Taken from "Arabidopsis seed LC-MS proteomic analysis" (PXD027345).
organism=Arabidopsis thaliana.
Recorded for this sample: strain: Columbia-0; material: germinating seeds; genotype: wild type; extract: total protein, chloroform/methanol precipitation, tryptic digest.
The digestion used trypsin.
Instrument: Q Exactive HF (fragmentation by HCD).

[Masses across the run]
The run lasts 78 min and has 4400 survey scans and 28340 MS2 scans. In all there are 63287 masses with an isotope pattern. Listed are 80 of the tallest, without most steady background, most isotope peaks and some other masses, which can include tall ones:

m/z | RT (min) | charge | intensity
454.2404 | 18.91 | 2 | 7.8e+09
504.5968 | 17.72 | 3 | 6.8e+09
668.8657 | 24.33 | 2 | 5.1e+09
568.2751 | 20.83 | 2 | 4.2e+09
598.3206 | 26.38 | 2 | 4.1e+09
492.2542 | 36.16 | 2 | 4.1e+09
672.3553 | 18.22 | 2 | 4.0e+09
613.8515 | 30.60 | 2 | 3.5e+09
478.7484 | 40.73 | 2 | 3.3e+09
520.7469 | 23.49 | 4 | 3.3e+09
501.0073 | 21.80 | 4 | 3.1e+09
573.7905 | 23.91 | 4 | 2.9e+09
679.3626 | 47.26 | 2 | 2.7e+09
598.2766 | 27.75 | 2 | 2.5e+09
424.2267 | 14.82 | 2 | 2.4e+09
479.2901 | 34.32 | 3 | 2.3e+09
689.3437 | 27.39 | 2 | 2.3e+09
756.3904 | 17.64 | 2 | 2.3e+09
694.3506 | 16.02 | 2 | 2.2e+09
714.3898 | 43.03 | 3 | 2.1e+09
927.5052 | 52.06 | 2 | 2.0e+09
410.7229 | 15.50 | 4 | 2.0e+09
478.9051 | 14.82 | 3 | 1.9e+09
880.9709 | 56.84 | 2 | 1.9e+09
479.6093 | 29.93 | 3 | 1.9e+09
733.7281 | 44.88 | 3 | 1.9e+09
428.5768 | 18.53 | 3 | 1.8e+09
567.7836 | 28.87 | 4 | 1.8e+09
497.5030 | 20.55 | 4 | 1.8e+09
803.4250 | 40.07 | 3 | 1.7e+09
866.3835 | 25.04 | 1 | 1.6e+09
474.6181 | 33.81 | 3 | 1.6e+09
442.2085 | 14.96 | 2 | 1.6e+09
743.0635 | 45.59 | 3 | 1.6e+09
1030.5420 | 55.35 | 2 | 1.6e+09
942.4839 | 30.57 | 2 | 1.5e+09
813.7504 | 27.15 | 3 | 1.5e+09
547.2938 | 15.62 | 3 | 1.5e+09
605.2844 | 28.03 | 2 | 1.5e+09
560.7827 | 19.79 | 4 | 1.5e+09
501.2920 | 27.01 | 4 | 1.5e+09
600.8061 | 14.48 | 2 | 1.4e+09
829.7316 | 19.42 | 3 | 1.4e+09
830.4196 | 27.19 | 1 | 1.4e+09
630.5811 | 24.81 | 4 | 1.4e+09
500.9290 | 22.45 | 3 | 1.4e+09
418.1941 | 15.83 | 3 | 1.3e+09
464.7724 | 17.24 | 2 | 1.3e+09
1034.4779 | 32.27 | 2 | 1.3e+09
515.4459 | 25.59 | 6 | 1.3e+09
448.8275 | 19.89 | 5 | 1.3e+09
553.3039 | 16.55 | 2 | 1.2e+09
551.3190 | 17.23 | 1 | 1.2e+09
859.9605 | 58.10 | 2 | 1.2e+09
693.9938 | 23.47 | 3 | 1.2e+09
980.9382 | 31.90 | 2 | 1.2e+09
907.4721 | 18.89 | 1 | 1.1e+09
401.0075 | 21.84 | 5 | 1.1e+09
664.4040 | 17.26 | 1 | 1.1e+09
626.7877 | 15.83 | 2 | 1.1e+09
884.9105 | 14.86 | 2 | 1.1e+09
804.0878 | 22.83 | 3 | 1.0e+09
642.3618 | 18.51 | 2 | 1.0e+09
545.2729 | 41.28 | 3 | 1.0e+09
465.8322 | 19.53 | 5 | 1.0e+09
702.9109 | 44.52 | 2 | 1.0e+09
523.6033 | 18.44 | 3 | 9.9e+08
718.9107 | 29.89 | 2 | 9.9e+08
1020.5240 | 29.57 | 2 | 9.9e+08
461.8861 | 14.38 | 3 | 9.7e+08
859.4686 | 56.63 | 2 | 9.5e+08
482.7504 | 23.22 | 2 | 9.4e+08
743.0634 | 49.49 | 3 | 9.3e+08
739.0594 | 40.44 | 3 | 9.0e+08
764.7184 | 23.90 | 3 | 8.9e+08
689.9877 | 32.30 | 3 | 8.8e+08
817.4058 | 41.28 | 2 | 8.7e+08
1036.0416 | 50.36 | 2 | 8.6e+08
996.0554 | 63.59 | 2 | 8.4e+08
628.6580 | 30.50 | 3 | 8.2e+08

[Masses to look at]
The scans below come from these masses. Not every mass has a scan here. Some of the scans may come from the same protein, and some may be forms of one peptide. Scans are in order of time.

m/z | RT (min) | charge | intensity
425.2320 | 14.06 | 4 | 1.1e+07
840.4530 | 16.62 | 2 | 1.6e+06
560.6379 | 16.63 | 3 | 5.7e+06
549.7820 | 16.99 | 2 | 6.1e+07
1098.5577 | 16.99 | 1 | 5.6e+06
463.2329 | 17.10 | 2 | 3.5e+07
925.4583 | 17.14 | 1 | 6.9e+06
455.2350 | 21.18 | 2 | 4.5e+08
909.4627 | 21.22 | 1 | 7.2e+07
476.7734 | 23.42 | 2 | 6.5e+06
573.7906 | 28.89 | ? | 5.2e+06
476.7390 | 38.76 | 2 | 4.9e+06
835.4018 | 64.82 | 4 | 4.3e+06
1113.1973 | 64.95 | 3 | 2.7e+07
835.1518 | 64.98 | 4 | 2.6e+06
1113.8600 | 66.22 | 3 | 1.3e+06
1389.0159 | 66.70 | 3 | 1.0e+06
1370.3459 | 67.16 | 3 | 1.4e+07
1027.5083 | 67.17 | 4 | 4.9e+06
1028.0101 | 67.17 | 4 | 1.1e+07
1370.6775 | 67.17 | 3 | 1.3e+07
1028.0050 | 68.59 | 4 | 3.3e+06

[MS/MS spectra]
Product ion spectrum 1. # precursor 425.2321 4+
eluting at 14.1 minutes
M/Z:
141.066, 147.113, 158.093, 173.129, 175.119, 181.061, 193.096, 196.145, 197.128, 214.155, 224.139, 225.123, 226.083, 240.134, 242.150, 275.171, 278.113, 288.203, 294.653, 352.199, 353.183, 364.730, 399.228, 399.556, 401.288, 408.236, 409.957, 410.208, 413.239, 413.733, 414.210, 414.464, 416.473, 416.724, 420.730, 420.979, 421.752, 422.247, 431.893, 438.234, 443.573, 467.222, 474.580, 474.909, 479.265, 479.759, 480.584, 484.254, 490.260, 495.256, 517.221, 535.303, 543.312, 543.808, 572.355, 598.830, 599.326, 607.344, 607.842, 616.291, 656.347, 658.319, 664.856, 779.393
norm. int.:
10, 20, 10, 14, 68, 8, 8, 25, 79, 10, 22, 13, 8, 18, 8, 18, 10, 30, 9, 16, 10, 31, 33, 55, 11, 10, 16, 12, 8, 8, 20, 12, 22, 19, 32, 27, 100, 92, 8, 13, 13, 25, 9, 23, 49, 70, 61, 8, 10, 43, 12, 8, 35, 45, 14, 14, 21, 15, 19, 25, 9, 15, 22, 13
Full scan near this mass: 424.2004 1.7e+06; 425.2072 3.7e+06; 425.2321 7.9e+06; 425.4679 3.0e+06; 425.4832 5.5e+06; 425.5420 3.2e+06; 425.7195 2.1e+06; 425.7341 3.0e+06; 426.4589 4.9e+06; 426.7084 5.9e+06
Likeliest peptide: QLQNQKDN[Deamidated]RGNIIR (possible, 55%); alternatively QLQNQ[Deamidated]KDNRGNIIR (unlikely, 15%); alternatively QLQN[Deamidated]QKDNRGNIIR (unlikely, 15%)
Positional isomers that this scan does not fully resolve.
Peak identities (best match):
y7^2: 422.247
y8^2: 479.759
y1: 175.119
y9^2: 543.808
p-18^4: 420.730
y6^2: 364.730
y2: 288.203
p-17^4: 420.979
b4-17: 467.222
b2-18: 224.139
y11^2: 664.856
y10-17^2: 599.326
y10^2: 607.842
b3-18: 352.199
y5: 572.355
y10-18^2: 598.830
y11^3: 443.573
b2-17: 225.123
y3: 401.288
b3-17: 353.183
y1-17: 158.093
a2: 214.155
y11-17^2: 656.347
b2: 242.150
b4: 484.254
y7-17^2: 413.733

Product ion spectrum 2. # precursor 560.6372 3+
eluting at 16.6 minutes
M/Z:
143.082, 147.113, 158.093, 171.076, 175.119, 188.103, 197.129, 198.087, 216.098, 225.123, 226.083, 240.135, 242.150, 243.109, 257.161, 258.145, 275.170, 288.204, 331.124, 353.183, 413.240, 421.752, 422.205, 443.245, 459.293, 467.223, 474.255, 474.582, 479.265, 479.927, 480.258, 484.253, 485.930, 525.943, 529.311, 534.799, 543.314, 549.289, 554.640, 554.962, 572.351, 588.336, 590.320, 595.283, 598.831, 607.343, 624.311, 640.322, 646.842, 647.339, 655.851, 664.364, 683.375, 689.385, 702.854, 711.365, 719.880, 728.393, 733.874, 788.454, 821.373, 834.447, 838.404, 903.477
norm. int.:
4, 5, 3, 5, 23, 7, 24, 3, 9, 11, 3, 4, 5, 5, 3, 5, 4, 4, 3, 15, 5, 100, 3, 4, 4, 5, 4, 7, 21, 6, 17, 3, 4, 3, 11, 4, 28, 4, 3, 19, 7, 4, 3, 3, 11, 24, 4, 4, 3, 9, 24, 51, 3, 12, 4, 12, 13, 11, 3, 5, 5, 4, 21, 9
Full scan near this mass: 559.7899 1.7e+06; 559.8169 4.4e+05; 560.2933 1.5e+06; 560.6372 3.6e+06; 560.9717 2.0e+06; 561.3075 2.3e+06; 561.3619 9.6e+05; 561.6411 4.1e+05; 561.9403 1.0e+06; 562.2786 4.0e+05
Likeliest peptide: [Gln->pyro-Glu]-QLQNQKDNRGNIIR (confident, 99%)
Peak identities:
y7^2: 421.752
y11^2: 664.364
y9^2: 543.314
y11-17^2: 655.851
a2: 197.129
y10^2: 607.343
y1: 175.119
y8^2: 479.265
b7: 838.404
p-17^3: 554.962
b3: 353.183
y12-17^2: 719.880
y10-17^2: 598.831
b2: 225.123
y12^2: 728.393
y5: 572.351
QN internal: 243.109
b7-17: 821.373
y7-17^2: 413.240
b4: 467.223
LQ internal: 242.150
y9-17^2: 534.799
y11^3: 443.245
y12^3: 485.930
y2: 288.204
b5: 595.283
LQNQ internal: 484.253
y1-17: 158.093
QK internal: 257.161

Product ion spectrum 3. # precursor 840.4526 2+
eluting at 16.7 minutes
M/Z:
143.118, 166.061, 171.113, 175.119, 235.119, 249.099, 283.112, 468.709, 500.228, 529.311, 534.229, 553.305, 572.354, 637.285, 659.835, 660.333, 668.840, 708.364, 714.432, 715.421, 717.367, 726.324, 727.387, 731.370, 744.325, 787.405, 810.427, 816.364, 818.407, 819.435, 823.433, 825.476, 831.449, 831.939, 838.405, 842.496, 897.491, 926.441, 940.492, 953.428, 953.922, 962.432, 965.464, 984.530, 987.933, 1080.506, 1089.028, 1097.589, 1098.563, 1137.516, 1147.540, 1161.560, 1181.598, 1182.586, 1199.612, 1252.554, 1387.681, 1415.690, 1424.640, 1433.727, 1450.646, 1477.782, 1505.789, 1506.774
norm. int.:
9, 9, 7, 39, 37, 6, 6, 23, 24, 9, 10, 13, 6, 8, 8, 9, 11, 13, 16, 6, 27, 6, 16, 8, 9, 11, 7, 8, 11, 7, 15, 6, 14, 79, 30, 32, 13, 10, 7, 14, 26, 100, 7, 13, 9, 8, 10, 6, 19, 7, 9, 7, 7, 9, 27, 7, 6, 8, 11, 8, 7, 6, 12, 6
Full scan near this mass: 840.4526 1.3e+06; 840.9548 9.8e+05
Same neutral mass as scan 2, at another charge and at about the same time. Recurring here: scan 2's b7, y1 and y5.
Likeliest peptide: [Gln->pyro-Glu]-QLQNQKDNRGNIIR (possible, 60%)
Peak identities:
p-17^2: 831.939
y1: 175.119
y7: 842.496
b7: 838.405
p-18^2: 831.449
b13: 1505.789
y8-17: 940.492
y7-17: 825.476
y5: 572.354
a13: 1477.782

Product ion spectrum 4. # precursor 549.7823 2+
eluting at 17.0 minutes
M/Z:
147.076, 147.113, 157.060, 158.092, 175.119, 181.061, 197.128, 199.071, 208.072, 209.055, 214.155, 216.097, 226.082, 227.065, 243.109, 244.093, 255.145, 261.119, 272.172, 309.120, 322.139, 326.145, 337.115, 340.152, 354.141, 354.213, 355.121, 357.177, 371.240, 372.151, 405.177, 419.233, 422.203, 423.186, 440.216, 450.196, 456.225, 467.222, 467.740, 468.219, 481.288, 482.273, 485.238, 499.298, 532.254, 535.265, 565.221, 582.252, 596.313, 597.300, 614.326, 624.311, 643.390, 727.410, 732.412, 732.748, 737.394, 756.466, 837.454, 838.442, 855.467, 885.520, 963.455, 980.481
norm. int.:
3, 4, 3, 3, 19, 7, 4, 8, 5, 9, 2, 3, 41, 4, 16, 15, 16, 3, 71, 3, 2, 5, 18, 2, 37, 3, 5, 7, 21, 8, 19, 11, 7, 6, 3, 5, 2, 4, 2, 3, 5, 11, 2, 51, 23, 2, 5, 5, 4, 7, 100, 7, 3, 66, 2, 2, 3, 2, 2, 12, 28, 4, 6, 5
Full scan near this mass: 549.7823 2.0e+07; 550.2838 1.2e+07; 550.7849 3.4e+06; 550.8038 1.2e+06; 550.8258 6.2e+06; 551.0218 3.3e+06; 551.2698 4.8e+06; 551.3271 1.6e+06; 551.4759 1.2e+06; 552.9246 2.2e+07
Likeliest peptide: ENQLDQVPR (confident, 99%)
Peak identities:
y5: 614.326
y2: 272.172
y6: 727.410
y4: 499.298
b2-18: 226.082
b3-18: 354.141
y7: 855.467
y3: 371.240
y1: 175.119
NQ internal: 243.109
y2-17: 255.145
b2: 244.093
y7-17: 838.442
y7-18^2: 419.233
y4-17: 482.273
b3: 372.151
y5-17: 597.300
QLD internal: 357.177
b5-18: 582.252
b3-17: 355.121
y4-18: 481.288
b4-18: 467.222
VP internal: 197.128
b2-17: 227.065
y5-18: 596.313
y1-17: 158.092
DQVP internal: 440.216
y3-17: 354.213
a2: 216.097
b4: 485.238
y7-18: 837.454

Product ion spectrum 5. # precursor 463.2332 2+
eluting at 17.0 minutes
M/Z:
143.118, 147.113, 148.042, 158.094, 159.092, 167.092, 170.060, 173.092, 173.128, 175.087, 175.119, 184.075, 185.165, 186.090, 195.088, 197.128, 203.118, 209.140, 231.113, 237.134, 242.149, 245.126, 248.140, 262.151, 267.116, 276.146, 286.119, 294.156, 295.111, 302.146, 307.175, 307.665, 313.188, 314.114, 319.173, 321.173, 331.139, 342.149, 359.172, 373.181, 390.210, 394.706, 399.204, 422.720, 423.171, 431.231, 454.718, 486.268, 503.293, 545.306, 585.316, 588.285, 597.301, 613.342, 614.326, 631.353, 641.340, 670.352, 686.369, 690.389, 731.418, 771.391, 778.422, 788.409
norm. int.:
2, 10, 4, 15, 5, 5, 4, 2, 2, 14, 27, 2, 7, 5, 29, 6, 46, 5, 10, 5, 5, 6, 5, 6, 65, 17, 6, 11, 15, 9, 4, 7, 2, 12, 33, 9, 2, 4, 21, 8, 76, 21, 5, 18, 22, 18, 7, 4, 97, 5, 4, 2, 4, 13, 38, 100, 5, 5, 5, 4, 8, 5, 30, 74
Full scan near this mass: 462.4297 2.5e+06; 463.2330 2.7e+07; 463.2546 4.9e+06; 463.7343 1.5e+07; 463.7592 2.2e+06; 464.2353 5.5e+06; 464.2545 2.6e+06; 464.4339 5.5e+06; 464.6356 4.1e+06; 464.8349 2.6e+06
Likeliest peptide: M[Oxidation]FQLAGSR (confident, 99%)
Peak identities:
y6: 631.353
y5: 503.293
y4: 390.210
a2: 267.116
y6-17: 614.326
y3: 319.173
y7: 778.422
y1: 175.119
b3: 423.171
b3-64: 359.172
p-64^2: 431.231
y1-17: 158.094
b2: 295.111
y6-18: 613.342
b2-64: 231.113
y3-17: 302.146
y4-17: 373.181
y6-17^2: 307.665
p-17^2: 454.718
y2-17: 245.126
y2: 262.151
QL internal: 242.149
y6-18^2: 307.175
y5-17: 486.268
QLA internal: 313.188

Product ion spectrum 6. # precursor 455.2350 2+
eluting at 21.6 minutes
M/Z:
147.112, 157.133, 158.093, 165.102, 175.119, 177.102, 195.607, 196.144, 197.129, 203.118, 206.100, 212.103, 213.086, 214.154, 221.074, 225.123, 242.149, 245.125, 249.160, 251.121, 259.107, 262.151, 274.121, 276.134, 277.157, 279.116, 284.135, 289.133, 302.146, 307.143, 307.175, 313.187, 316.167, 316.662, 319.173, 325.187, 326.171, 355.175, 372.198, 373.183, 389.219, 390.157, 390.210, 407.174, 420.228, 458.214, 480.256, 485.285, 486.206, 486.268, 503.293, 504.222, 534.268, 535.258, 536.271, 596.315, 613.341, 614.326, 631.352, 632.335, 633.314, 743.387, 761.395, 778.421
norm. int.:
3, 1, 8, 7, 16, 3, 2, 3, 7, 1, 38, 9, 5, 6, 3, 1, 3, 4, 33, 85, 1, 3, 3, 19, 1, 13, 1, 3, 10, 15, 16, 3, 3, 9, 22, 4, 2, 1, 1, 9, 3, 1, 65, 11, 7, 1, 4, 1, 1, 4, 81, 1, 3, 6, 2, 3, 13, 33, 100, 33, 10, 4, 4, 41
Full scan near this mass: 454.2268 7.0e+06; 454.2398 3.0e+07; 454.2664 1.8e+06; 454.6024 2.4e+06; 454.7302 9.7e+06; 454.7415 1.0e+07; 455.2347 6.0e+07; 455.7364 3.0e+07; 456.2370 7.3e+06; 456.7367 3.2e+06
Relative to scan 5, this peptide measures about 16.00 Da lighter. The peaks in common include scan 5's y1, y2, y3, y4, y5, y6 and y7. Shifted by that mass: scan 5's b2 to 279.116, b3 to 407.174.
Likeliest peptide: MFQLAGSR (confident, 99%)
Peak identities:
y6: 631.352
a2: 251.121
y5: 503.293
y4: 390.210
y7: 778.421
y6-17: 614.326
y3: 319.173
FQ internal: 276.134
y6-18^2: 307.175
y1: 175.119
y6-18: 613.341
b2: 279.116
b3: 407.174
y3-17: 302.146
y4-17: 373.183
y1-17: 158.093
QL-28 internal: 214.154
y2-17: 245.125
y7-17: 761.395
y5-17: 486.268
QLA internal: 313.187
QL internal: 242.149
FQL internal: 389.219
y2: 262.151
y4^2: 195.607
y4-18: 372.198
y5-18: 485.285

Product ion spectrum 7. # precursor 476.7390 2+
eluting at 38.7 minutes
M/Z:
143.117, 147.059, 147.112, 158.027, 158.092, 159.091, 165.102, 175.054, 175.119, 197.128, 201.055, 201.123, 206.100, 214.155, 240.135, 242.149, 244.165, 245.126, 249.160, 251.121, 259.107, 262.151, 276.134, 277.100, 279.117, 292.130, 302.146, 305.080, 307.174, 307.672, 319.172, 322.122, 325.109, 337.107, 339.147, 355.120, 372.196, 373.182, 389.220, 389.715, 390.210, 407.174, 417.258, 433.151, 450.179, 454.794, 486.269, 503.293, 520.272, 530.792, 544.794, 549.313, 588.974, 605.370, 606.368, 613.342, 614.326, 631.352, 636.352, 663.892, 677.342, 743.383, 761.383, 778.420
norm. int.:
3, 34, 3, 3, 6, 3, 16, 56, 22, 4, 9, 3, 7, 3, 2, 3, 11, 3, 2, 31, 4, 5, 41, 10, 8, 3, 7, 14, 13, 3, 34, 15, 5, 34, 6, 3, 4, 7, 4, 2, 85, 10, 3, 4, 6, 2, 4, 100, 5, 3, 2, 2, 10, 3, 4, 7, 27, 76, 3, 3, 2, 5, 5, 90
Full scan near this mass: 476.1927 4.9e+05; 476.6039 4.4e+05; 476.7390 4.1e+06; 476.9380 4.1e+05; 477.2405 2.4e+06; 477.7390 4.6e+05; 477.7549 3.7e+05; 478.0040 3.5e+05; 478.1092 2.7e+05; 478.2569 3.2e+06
Compared with scan 6, the neutral mass is about 43.01 Da heavier. Recurring here: scan 6's y1, y2, y3, y4, y5, y6 and y7. Moved by the same mass: scan 6's b2 to 322.122, b3 to 450.179.
Likeliest peptide: [Carbamyl]-MFQLAGSR (probable, 90%)
Peak identities:
y5: 503.293
y7: 778.420
y4: 390.210
y6: 631.352
b1: 175.054
FQ internal: 276.134
a1: 147.059
y3: 319.172
y6-17: 614.326
y1: 175.119
b2: 322.122
y6-18^2: 307.174
y3-17: 302.146
y6-18: 613.342
y4-17: 373.182
b3: 450.179
y1-17: 158.092
y2: 262.151
b3-17: 433.151
y5-17: 486.269
y4-18: 372.196
FQL internal: 389.220
QL-28 internal: 214.155
y2-17: 245.126
QL internal: 242.149
y7^2: 389.715

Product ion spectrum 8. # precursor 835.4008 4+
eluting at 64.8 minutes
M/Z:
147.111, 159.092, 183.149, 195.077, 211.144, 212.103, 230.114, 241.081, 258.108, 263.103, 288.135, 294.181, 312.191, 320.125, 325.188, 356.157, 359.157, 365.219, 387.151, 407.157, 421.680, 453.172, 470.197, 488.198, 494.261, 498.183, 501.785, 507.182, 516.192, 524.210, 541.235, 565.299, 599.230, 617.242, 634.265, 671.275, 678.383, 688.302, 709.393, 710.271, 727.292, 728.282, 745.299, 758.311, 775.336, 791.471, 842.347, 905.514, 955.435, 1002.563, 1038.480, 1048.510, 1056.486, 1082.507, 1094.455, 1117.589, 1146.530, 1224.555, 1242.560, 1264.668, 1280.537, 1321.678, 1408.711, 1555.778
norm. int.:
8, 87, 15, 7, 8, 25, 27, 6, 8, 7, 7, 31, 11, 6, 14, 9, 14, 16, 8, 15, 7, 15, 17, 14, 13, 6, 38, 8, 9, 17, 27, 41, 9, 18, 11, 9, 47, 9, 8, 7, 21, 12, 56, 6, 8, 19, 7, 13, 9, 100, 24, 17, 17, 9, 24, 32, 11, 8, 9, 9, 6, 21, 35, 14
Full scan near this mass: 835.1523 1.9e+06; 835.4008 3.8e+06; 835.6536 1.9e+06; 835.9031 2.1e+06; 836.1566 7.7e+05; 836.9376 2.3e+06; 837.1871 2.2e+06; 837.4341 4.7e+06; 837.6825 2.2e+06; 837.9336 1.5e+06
Likeliest peptide: TQEEEQPLTWPSGNNAFSGFDPNIIAEAFK with an M+1 precursor (confident, 98%)
Peak identities:
y9: 1002.563
imm W: 159.092
b6: 745.299
y6: 678.383
y5: 565.299
y9^2: 501.785
y13: 1408.711
y10: 1117.589
y2: 294.181
b2: 230.114
PSGNNA internal: 541.235
b2-18: 212.103
b9-18: 1038.480
b6-18: 727.292
y12: 1321.678
y7: 791.471
b5: 617.242
y20^2: 1048.510
PSGNN internal: 470.197
b9: 1056.486
y3: 365.219
PL-28 internal: 183.149
SGFD internal: 407.157
b3: 359.157
b4: 488.198
y14: 1555.778
PNI internal: 325.188
y8: 905.514
y4: 494.261
PLT internal: 312.191
b10: 1242.560
y11: 1264.668
b8: 955.435
QEEE internal: 516.192
PSGN internal: 356.157
b5-18: 599.230
QE internal: 258.108
y1: 147.111
b10-18: 1224.555
QEE internal: 387.151
PL internal: 211.144
FD internal: 263.103
TW internal: 288.135
b7: 842.347
GFD internal: 320.125

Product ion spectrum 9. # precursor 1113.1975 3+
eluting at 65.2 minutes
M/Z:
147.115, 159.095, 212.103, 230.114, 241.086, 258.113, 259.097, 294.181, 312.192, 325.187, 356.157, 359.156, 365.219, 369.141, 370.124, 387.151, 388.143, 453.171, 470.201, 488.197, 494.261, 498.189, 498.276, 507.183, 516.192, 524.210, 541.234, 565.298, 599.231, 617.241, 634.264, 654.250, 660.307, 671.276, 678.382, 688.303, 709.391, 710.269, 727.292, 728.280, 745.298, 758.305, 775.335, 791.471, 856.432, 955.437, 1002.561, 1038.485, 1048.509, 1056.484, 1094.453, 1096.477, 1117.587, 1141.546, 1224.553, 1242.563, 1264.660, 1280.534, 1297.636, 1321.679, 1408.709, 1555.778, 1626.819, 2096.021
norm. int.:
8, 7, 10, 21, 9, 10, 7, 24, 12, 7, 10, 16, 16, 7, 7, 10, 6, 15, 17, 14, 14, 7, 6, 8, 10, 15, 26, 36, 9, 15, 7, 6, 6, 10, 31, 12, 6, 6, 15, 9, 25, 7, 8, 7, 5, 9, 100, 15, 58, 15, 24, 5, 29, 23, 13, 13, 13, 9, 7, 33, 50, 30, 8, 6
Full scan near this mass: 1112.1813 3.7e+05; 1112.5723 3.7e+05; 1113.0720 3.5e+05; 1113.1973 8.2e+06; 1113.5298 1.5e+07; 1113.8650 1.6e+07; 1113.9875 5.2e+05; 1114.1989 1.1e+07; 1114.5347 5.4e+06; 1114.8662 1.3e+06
Likeliest peptide: TQEEEQPLTWPSGNNAFSGFDPNIIAEAFK (confident, 99%)
Peak identities:
y9: 1002.561
y20^2: 1048.509
y13: 1408.709
y5: 565.298
y12: 1321.679
y6: 678.382
y14: 1555.778
y10: 1117.587
PSGNNA internal: 541.234
b6: 745.298
y2: 294.181
y21^2: 1141.546
b2: 230.114
PSGNN internal: 470.201
y3: 365.219
b3: 359.156
b9: 1056.484
b6-18: 727.292
b5: 617.241
b4: 488.197
y4: 494.261
b10: 1242.563
y11: 1264.660
b10-18: 1224.553
PLT internal: 312.192
b2-18: 212.103
QEE internal: 387.151
PSGN internal: 356.157
QEEE internal: 516.192
b5-18: 599.231
b6-17: 728.280
b8: 955.437
y15: 1626.819
y1: 147.115
PNI internal: 325.187
y7: 791.471
QEE-18 internal: 369.141
y20: 2096.021

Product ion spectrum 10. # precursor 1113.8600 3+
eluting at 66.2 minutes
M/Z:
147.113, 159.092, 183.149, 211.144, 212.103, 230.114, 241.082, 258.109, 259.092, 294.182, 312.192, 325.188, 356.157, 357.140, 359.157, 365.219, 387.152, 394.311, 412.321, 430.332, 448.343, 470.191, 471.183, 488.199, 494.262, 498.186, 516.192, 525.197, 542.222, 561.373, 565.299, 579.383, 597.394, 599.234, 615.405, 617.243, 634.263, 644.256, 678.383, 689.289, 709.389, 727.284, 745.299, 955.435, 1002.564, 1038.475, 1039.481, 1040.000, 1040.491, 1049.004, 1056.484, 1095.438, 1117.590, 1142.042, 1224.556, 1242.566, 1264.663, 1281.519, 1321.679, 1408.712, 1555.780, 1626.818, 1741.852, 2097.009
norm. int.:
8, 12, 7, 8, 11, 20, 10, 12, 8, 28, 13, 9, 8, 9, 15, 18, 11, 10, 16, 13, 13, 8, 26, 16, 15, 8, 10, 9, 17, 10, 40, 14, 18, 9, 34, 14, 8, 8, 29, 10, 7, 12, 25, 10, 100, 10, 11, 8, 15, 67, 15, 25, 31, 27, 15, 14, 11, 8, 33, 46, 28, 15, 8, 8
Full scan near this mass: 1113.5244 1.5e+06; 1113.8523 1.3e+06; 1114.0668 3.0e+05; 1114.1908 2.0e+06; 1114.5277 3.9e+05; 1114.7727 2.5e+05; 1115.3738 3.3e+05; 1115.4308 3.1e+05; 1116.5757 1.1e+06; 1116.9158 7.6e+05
Likeliest peptide: TQEEEQPLTWPSGNN[Deamidated]AFSGFDPNIIAEAFK with an M+1 precursor (probable, 90%)
Peak identities:
y9: 1002.564
y20^2: 1049.004
y13: 1408.712
y5: 565.299
y12: 1321.679
y10: 1117.590
y6: 678.383
y2: 294.182
y14: 1555.780
y21^2: 1142.042
PSGNN[Deamidated] internal: 471.183
b6: 745.299
b2: 230.114
y3: 365.219
PSGNN[Deamidated]A internal: 542.222
b4: 488.199
b9: 1056.484
y4: 494.262
b3: 359.157
y20-17^2: 1040.491
b10-18: 1224.556
y15: 1626.818
b5: 617.243
b10: 1242.566
PLT internal: 312.192
imm W: 159.092
b6-18: 727.284
QE internal: 258.109
b2-18: 212.103
y11: 1264.663
QEE internal: 387.152
b9-18 M+1: 1039.481
EE-18 internal: 241.082
QEEE internal: 516.192
b9-18: 1038.475
b8: 955.435
PNI internal: 325.188
b5-18: 599.234
y1: 147.113
y16: 1741.852
PSGN internal: 356.157
EE internal: 259.092
PL internal: 211.144
b4-18: 470.191
y20-18^2: 1040.000
y20: 2097.009
PL-28 internal: 183.149

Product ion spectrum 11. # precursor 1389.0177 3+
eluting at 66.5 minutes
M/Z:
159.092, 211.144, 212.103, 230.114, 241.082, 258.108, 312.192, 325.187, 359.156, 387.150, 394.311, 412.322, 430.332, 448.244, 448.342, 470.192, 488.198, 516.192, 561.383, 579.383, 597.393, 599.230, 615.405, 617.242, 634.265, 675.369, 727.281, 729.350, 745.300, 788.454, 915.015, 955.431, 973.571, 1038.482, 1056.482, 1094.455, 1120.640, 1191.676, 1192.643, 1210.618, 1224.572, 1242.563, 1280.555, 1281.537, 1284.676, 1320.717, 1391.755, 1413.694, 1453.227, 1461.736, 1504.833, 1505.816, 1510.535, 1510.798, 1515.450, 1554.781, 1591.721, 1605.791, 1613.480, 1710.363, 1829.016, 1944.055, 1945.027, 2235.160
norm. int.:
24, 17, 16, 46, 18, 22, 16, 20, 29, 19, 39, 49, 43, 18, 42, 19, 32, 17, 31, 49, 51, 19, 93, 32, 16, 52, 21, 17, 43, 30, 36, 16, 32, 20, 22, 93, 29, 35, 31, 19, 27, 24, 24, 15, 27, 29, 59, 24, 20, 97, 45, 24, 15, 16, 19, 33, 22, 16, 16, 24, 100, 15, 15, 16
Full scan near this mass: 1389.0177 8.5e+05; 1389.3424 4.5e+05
Likeliest peptide: TQEEEQPLTWPSGNNAFSGFDPNIIAEAFK[Carboxymethyl]INIETAK (possible, 40%)
Peak identities:
y6: 675.369
b2: 230.114
b6: 745.300
b4: 488.198
b5: 617.242
y10: 1192.643
y7: 788.454
b3: 359.156
y13: 1505.816
y26^2: 1413.694
imm W: 159.092
b10: 1242.563
b9: 1056.482
b6-18: 727.281
y27-18^2: 1453.227
b9-18: 1038.482
PNI internal: 325.187
b4-18: 470.192
b5-18: 599.230
QEE internal: 387.150
y4: 448.244
QEEE internal: 516.192
b2-18: 212.103
b8: 955.431
y29^2: 1605.791
PLT internal: 312.192
y17: 1945.027

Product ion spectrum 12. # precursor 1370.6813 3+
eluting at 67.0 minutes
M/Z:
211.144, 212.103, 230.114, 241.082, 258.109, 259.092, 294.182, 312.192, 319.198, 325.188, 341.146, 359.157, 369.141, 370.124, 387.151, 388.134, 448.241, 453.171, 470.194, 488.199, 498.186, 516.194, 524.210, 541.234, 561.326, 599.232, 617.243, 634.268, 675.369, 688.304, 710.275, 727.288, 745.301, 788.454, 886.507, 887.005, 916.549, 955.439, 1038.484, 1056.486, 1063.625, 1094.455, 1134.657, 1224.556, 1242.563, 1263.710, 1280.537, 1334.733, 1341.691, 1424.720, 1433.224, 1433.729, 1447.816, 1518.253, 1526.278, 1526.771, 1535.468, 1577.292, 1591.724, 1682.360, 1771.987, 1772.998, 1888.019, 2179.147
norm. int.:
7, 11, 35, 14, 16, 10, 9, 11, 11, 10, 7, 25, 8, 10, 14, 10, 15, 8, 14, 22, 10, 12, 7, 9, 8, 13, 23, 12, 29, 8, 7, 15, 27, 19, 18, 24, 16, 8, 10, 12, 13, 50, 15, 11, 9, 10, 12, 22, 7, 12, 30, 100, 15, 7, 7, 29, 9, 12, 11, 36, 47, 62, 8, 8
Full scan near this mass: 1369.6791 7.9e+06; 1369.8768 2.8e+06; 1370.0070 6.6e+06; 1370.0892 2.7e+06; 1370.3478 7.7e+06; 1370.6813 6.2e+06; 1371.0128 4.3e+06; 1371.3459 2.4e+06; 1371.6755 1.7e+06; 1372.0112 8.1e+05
Likeliest peptide: TQEEEQPLTWPSGNNAFSGFDPN[Deamidated]IIAEAFKINIETAK with an M+2 precursor (likely, 65%); alternatively TQEEEQPLTWPSGNN[Deamidated]AFSGFDPNIIAEAFKINIETAK with an M+2 precursor (unlikely, 10%); alternatively TQEEEQPLTWPSGN[Deamidated]NAFSGFDPNIIAEAFKINIETAK with an M+2 precursor (unlikely, 10%)
Peak identities (best match):
y27^2: 1433.729
y16: 1772.998
y31^2: 1682.360
b2: 230.114
y28^2: 1526.771
y6: 675.369
b6: 745.301
b3: 359.157
y16^2: 887.005
b5: 617.243
b4: 488.199
y12: 1334.733
y7: 788.454
y8: 916.549
QE internal: 258.109
b6-18: 727.288
y4: 448.241
y13: 1447.816
y10: 1134.657
b4-18: 470.194
QEE internal: 387.151
EE-18 internal: 241.082
y9: 1063.625
b5-18: 599.232
y27-18^2: 1424.720
QEEE internal: 516.194
b9: 1056.486
y29^2: 1577.292
y3: 319.198
b10-18: 1224.556
b2-18: 212.103
PLT internal: 312.192
EEE internal: 388.134
EEE-18 internal: 370.124
y11: 1263.710
EE internal: 259.092
b9-18: 1038.484
PSGNNA internal: 541.234
PLT-18 internal: 294.182
b10: 1242.563
y20: 2179.147
y17: 1888.019
QEE-18 internal: 369.141
b8: 955.439
y5: 561.326
y25^2: 1341.691
PL internal: 211.144
y28-17^2: 1518.253
b3-18: 341.146

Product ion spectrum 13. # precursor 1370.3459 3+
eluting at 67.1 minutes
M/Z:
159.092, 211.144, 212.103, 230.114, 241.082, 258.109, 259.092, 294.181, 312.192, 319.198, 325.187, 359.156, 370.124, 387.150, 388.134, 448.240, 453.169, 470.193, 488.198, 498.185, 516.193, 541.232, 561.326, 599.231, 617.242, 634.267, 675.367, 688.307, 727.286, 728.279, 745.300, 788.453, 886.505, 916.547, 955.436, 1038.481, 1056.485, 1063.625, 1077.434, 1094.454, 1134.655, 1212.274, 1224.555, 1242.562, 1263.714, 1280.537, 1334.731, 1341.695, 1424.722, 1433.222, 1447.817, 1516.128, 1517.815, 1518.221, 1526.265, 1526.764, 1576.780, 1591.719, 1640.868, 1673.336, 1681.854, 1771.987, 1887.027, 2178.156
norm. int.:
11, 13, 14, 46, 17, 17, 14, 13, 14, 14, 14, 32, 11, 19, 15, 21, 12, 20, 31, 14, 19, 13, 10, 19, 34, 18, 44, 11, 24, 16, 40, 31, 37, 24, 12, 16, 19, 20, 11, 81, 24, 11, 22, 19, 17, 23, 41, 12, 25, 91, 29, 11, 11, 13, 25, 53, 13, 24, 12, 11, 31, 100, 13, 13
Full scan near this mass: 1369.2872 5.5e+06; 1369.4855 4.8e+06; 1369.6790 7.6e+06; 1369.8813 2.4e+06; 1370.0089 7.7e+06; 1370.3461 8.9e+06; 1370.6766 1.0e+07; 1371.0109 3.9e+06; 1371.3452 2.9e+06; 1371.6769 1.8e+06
Likeliest peptide: TQEEEQPLTWPSGNNAFSGFDPNIIAEAFKINIETAK with an M+2 precursor (confident, 99%)
Peak identities:
y16: 1771.987
y27^2: 1433.222
y28^2 M+1: 1526.764
b2: 230.114
y6: 675.367
y12: 1334.731
b6: 745.300
y16^2: 886.505
b5: 617.242
b3: 359.156
y7: 788.453
b4: 488.198
y31^2: 1681.854
y13: 1447.817
y28^2: 1526.265
y27-17^2: 1424.722
b6-18: 727.286
y8: 916.547
y10: 1134.655
b10-18: 1224.555
y4: 448.240
y9: 1063.625
b4-18: 470.193
QEEE internal: 516.193
b5-18: 599.231
b10: 1242.562
QEE internal: 387.150
b9: 1056.485
EE-18 internal: 241.082
QE internal: 258.109
b6-17: 728.279
b9-18: 1038.481
EEE internal: 388.134
b2-18: 212.103
PLT internal: 312.192
EE internal: 259.092
PNI internal: 325.187
y3: 319.198
PL internal: 211.144
y17: 1887.027
PLT-18 internal: 294.181
y20: 2178.156
y29^2: 1576.780
b8: 955.436
y31-17^2: 1673.336
imm W: 159.092
EEE-18 internal: 370.124
y5: 561.326

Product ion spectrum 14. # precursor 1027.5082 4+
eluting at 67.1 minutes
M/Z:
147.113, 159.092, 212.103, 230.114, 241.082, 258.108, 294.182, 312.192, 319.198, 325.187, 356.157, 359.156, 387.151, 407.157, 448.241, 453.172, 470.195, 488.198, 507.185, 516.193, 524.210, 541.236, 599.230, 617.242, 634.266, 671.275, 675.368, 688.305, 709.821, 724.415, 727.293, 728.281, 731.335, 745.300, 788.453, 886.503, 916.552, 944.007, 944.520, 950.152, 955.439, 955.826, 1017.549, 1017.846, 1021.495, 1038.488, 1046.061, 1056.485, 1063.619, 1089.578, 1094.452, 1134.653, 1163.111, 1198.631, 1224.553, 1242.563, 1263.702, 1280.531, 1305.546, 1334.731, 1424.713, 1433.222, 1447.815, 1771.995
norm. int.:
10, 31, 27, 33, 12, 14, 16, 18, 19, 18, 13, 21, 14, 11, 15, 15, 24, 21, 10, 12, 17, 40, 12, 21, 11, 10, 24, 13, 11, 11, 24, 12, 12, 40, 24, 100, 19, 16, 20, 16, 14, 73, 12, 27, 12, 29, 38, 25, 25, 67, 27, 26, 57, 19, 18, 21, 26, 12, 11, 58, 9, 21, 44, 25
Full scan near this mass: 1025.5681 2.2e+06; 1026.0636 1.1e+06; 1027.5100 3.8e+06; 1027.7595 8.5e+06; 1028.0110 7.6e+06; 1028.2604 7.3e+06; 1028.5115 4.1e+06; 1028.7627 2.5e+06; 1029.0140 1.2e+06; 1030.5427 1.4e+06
Against scan 9, this peptide measures about 769.43 Da heavier. The peaks in common include that scan's b3, b4, b5, b6, b8, b9, b10 and y1. Shifted by that mass: that scan's y2 to 1063.619 (y9 here), y3 to 1134.653 (y10 here), y4 to 1263.702 (y11 here), y5 to 1334.731 (y12 here), y6 to 1447.815 (y13 here).
Likeliest peptide: TQEEEQPLTWPSGNNAFSGFDPNIIAEAFKINIETAK (confident, 99%)
Peak identities:
y16^2: 886.503
y27^3: 955.826
y20^2: 1089.578
y12: 1334.731
y21^2: 1163.111
y13: 1447.815
b6: 745.300
PSGNNA internal: 541.236
y19^2: 1046.061
b2: 230.114
imm W: 159.092
y28^3: 1017.846
b2-18: 212.103
y11: 1263.702
y10: 1134.653
b9: 1056.485
y9: 1063.619
y16: 1771.995
y7: 788.453
y6: 675.368
b6-18: 727.293
y27^2: 1433.222
b10: 1242.563
b4: 488.198
b5: 617.242
b3: 359.156
y8: 916.552
y3: 319.198
y22^2: 1198.631
PLT internal: 312.192
b10-18: 1224.553
PNI internal: 325.187
y17^2: 944.007
PLT-18 internal: 294.182
y4: 448.241
QEE internal: 387.151
QE internal: 258.108
b8: 955.439
PSGN internal: 356.157
b6-17: 728.281
y18^2: 1017.549
b5-18: 599.230
QEEE internal: 516.193
SGFD internal: 407.157
y13^2: 724.415
y1: 147.113
y27-17^2: 1424.713

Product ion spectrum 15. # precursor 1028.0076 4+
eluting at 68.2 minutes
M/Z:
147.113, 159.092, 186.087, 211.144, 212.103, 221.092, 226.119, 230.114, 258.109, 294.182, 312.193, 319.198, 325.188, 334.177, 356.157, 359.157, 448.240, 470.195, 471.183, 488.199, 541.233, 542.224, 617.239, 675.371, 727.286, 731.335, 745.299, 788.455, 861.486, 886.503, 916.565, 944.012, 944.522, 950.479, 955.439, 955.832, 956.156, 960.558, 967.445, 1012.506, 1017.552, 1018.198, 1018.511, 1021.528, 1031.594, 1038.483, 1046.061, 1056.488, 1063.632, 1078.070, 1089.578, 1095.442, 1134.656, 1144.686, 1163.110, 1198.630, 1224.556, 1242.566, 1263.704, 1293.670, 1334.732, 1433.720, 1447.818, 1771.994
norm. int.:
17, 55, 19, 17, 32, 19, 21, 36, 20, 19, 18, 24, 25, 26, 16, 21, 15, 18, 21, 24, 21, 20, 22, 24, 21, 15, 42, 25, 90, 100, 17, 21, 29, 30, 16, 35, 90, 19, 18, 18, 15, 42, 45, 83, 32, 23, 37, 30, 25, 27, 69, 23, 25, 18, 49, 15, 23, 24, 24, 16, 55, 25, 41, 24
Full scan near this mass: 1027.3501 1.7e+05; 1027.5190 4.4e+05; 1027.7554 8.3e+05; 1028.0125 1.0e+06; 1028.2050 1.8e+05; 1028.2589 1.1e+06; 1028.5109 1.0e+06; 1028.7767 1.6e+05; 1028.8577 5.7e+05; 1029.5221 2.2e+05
Likeliest peptide: TQEEEQPLTWPSGN[Deamidated]NAFSGFDPNIIAEAFKINIETAK with an M+1 precursor (possible, 40%); alternatively TQEEEQPLTWPSGNN[Deamidated]AFSGFDPNIIAEAFKINIETAK with an M+1 precursor (unlikely, 30%); alternatively TQEEEQPLTWPSGNNAFSGFDPNIIAEAFKINIETAK with an M+2 precursor (unlikely, 20%)
Deamidation and a 13C precursor both add about 1 Da.
Peak identities (best match):
y16^2: 886.503
y27^3: 956.156
y20^2: 1089.578
y12: 1334.732
imm W: 159.092
y21^2: 1163.110
b6: 745.299
y13: 1447.818
y19^2: 1046.061
b2: 230.114
b2-18: 212.103
b9: 1056.488
y17^2 M+1: 944.522
PNI internal: 325.188
y10: 1134.656
y7: 788.455
y27^2: 1433.720
y11: 1263.704
y6: 675.371
b4: 488.199
b10: 1242.566
y3: 319.198
y16: 1771.994
b10-18: 1224.556
b9-18: 1038.483
b5: 617.239
PSGN[Deamidated]N internal: 471.183
QP internal: 226.119
b6-18: 727.286
y17^2: 944.012
b3: 359.157
PSGN[Deamidated]NA internal: 542.224
QE internal: 258.109
NA internal: 186.087
PLT-18 internal: 294.182
PLT internal: 312.193
PL internal: 211.144
y1: 147.113
b8: 955.439
y22^2: 1198.630
y18^2: 1017.552
y4: 448.240

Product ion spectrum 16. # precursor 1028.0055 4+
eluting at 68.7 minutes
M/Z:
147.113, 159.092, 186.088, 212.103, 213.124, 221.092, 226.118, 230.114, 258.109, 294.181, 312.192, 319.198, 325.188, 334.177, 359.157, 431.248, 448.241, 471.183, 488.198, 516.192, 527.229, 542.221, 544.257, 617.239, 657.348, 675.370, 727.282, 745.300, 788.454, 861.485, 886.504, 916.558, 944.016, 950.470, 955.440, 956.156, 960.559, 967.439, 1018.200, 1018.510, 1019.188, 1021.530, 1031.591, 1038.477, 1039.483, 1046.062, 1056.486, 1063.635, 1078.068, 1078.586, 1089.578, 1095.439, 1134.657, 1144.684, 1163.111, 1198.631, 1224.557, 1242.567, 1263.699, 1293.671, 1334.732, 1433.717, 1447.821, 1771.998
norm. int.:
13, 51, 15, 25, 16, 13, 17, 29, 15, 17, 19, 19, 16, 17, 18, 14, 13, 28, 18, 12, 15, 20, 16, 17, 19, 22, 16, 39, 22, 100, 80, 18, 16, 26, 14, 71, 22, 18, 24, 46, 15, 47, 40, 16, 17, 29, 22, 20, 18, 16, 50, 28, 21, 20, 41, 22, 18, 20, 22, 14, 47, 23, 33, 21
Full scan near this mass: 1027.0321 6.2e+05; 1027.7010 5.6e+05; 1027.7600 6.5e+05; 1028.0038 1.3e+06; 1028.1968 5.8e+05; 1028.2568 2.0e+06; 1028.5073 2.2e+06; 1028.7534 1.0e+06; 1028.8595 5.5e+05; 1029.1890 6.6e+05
Likeliest peptide: TQEEEQPLTWPSGN[Deamidated]NAFSGFDPNIIAEAFKINIETAK with an M+1 precursor (possible, 50%); alternatively TQEEEQPLTWPSGNN[Deamidated]AFSGFDPNIIAEAFKINIETAK with an M+1 precursor (possible, 40%)
Peak identities (best match):
y16^2: 886.504
y27^3: 956.156
imm W: 159.092
y20^2: 1089.578
y12: 1334.732
y21^2: 1163.111
b6: 745.300
y13: 1447.821
b2: 230.114
y19^2: 1046.062
PSGN[Deamidated]N internal: 471.183
b2-18: 212.103
y27^2: 1433.717
y7: 788.454
y22^2: 1198.631
b9: 1056.486
y6: 675.370
y11: 1263.699
y10: 1134.657
y16: 1771.998
PSGN[Deamidated]NA internal: 542.221
b10: 1242.567
PLT internal: 312.192
y3: 319.198
b4: 488.198
b10-18: 1224.557
b3: 359.157
QP internal: 226.118
b5: 617.239
PLT-18 internal: 294.181
b9-18 M+1: 1039.483
PNI internal: 325.188
b9-18: 1038.477
y17^2: 944.016
NA internal: 186.088
QE internal: 258.109
b8: 955.440
y1: 147.113
y4: 448.241
QEEE internal: 516.192

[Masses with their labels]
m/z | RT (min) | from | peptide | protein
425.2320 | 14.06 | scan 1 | QLQNQKDN[Deamidated]RGNIIR (site uncertain) | CRD
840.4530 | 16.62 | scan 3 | [Gln->pyro-Glu]-QLQNQKDNRGNIIR (uncertain) | CRD, if the peptide is right
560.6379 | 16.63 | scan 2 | [Gln->pyro-Glu]-QLQNQKDNRGNIIR | CRD
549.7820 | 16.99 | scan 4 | ENQLDQVPR | CRD
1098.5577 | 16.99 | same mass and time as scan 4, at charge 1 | ENQLDQVPR | CRD
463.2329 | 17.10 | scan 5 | M[Oxidation]FQLAGSR | CRD
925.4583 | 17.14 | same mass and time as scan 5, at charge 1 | M[Oxidation]FQLAGSR | CRD
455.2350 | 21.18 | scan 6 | MFQLAGSR | CRD
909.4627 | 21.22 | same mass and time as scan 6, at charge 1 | MFQLAGSR | CRD
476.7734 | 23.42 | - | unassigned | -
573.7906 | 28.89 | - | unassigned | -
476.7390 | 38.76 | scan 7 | [Carbamyl]-MFQLAGSR | CRD
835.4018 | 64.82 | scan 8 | TQEEEQPLTWPSGNNAFSGFDPNIIAEAFK with an M+1 precursor | CRD
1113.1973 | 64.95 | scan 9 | TQEEEQPLTWPSGNNAFSGFDPNIIAEAFK | CRD
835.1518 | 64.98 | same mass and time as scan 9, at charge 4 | TQEEEQPLTWPSGNNAFSGFDPNIIAEAFK | CRD
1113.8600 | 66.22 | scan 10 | TQEEEQPLTWPSGNN[Deamidated]AFSGFDPNIIAEAFK with an M+1 precursor | CRD
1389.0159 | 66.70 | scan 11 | TQEEEQPLTWPSGNNAFSGFDPNIIAEAFK[Carboxymethyl]INIETAK (only a guess) | CRD, if the peptide is right
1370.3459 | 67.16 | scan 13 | TQEEEQPLTWPSGNNAFSGFDPNIIAEAFKINIETAK with an M+2 precursor | CRD
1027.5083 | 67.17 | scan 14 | TQEEEQPLTWPSGNNAFSGFDPNIIAEAFKINIETAK | CRD
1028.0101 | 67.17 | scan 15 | TQEEEQPLTWPSGN[Deamidated]NAFSGFDPNIIAEAFKINIETAK with an M+1 precursor (uncertain) | CRD
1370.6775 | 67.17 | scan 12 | TQEEEQPLTWPSGNNAFSGFDPN[Deamidated]IIAEAFKINIETAK with an M+2 precursor (uncertain) | CRD
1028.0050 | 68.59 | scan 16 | TQEEEQPLTWPSGN[Deamidated]NAFSGFDPNIIAEAFKINIETAK with an M+1 precursor (uncertain) | CRD

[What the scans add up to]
- Scans 1, 2, 4, 5, 6, 7, 8, 9, 10, 12, 13, 14, 15 and 16: 5 peptides of 12S seed storage protein CRD (CRD, Q9ZWA9). These scans cover residues 181-248 of its 451 residues. Scans 3 and 11 may belong here too.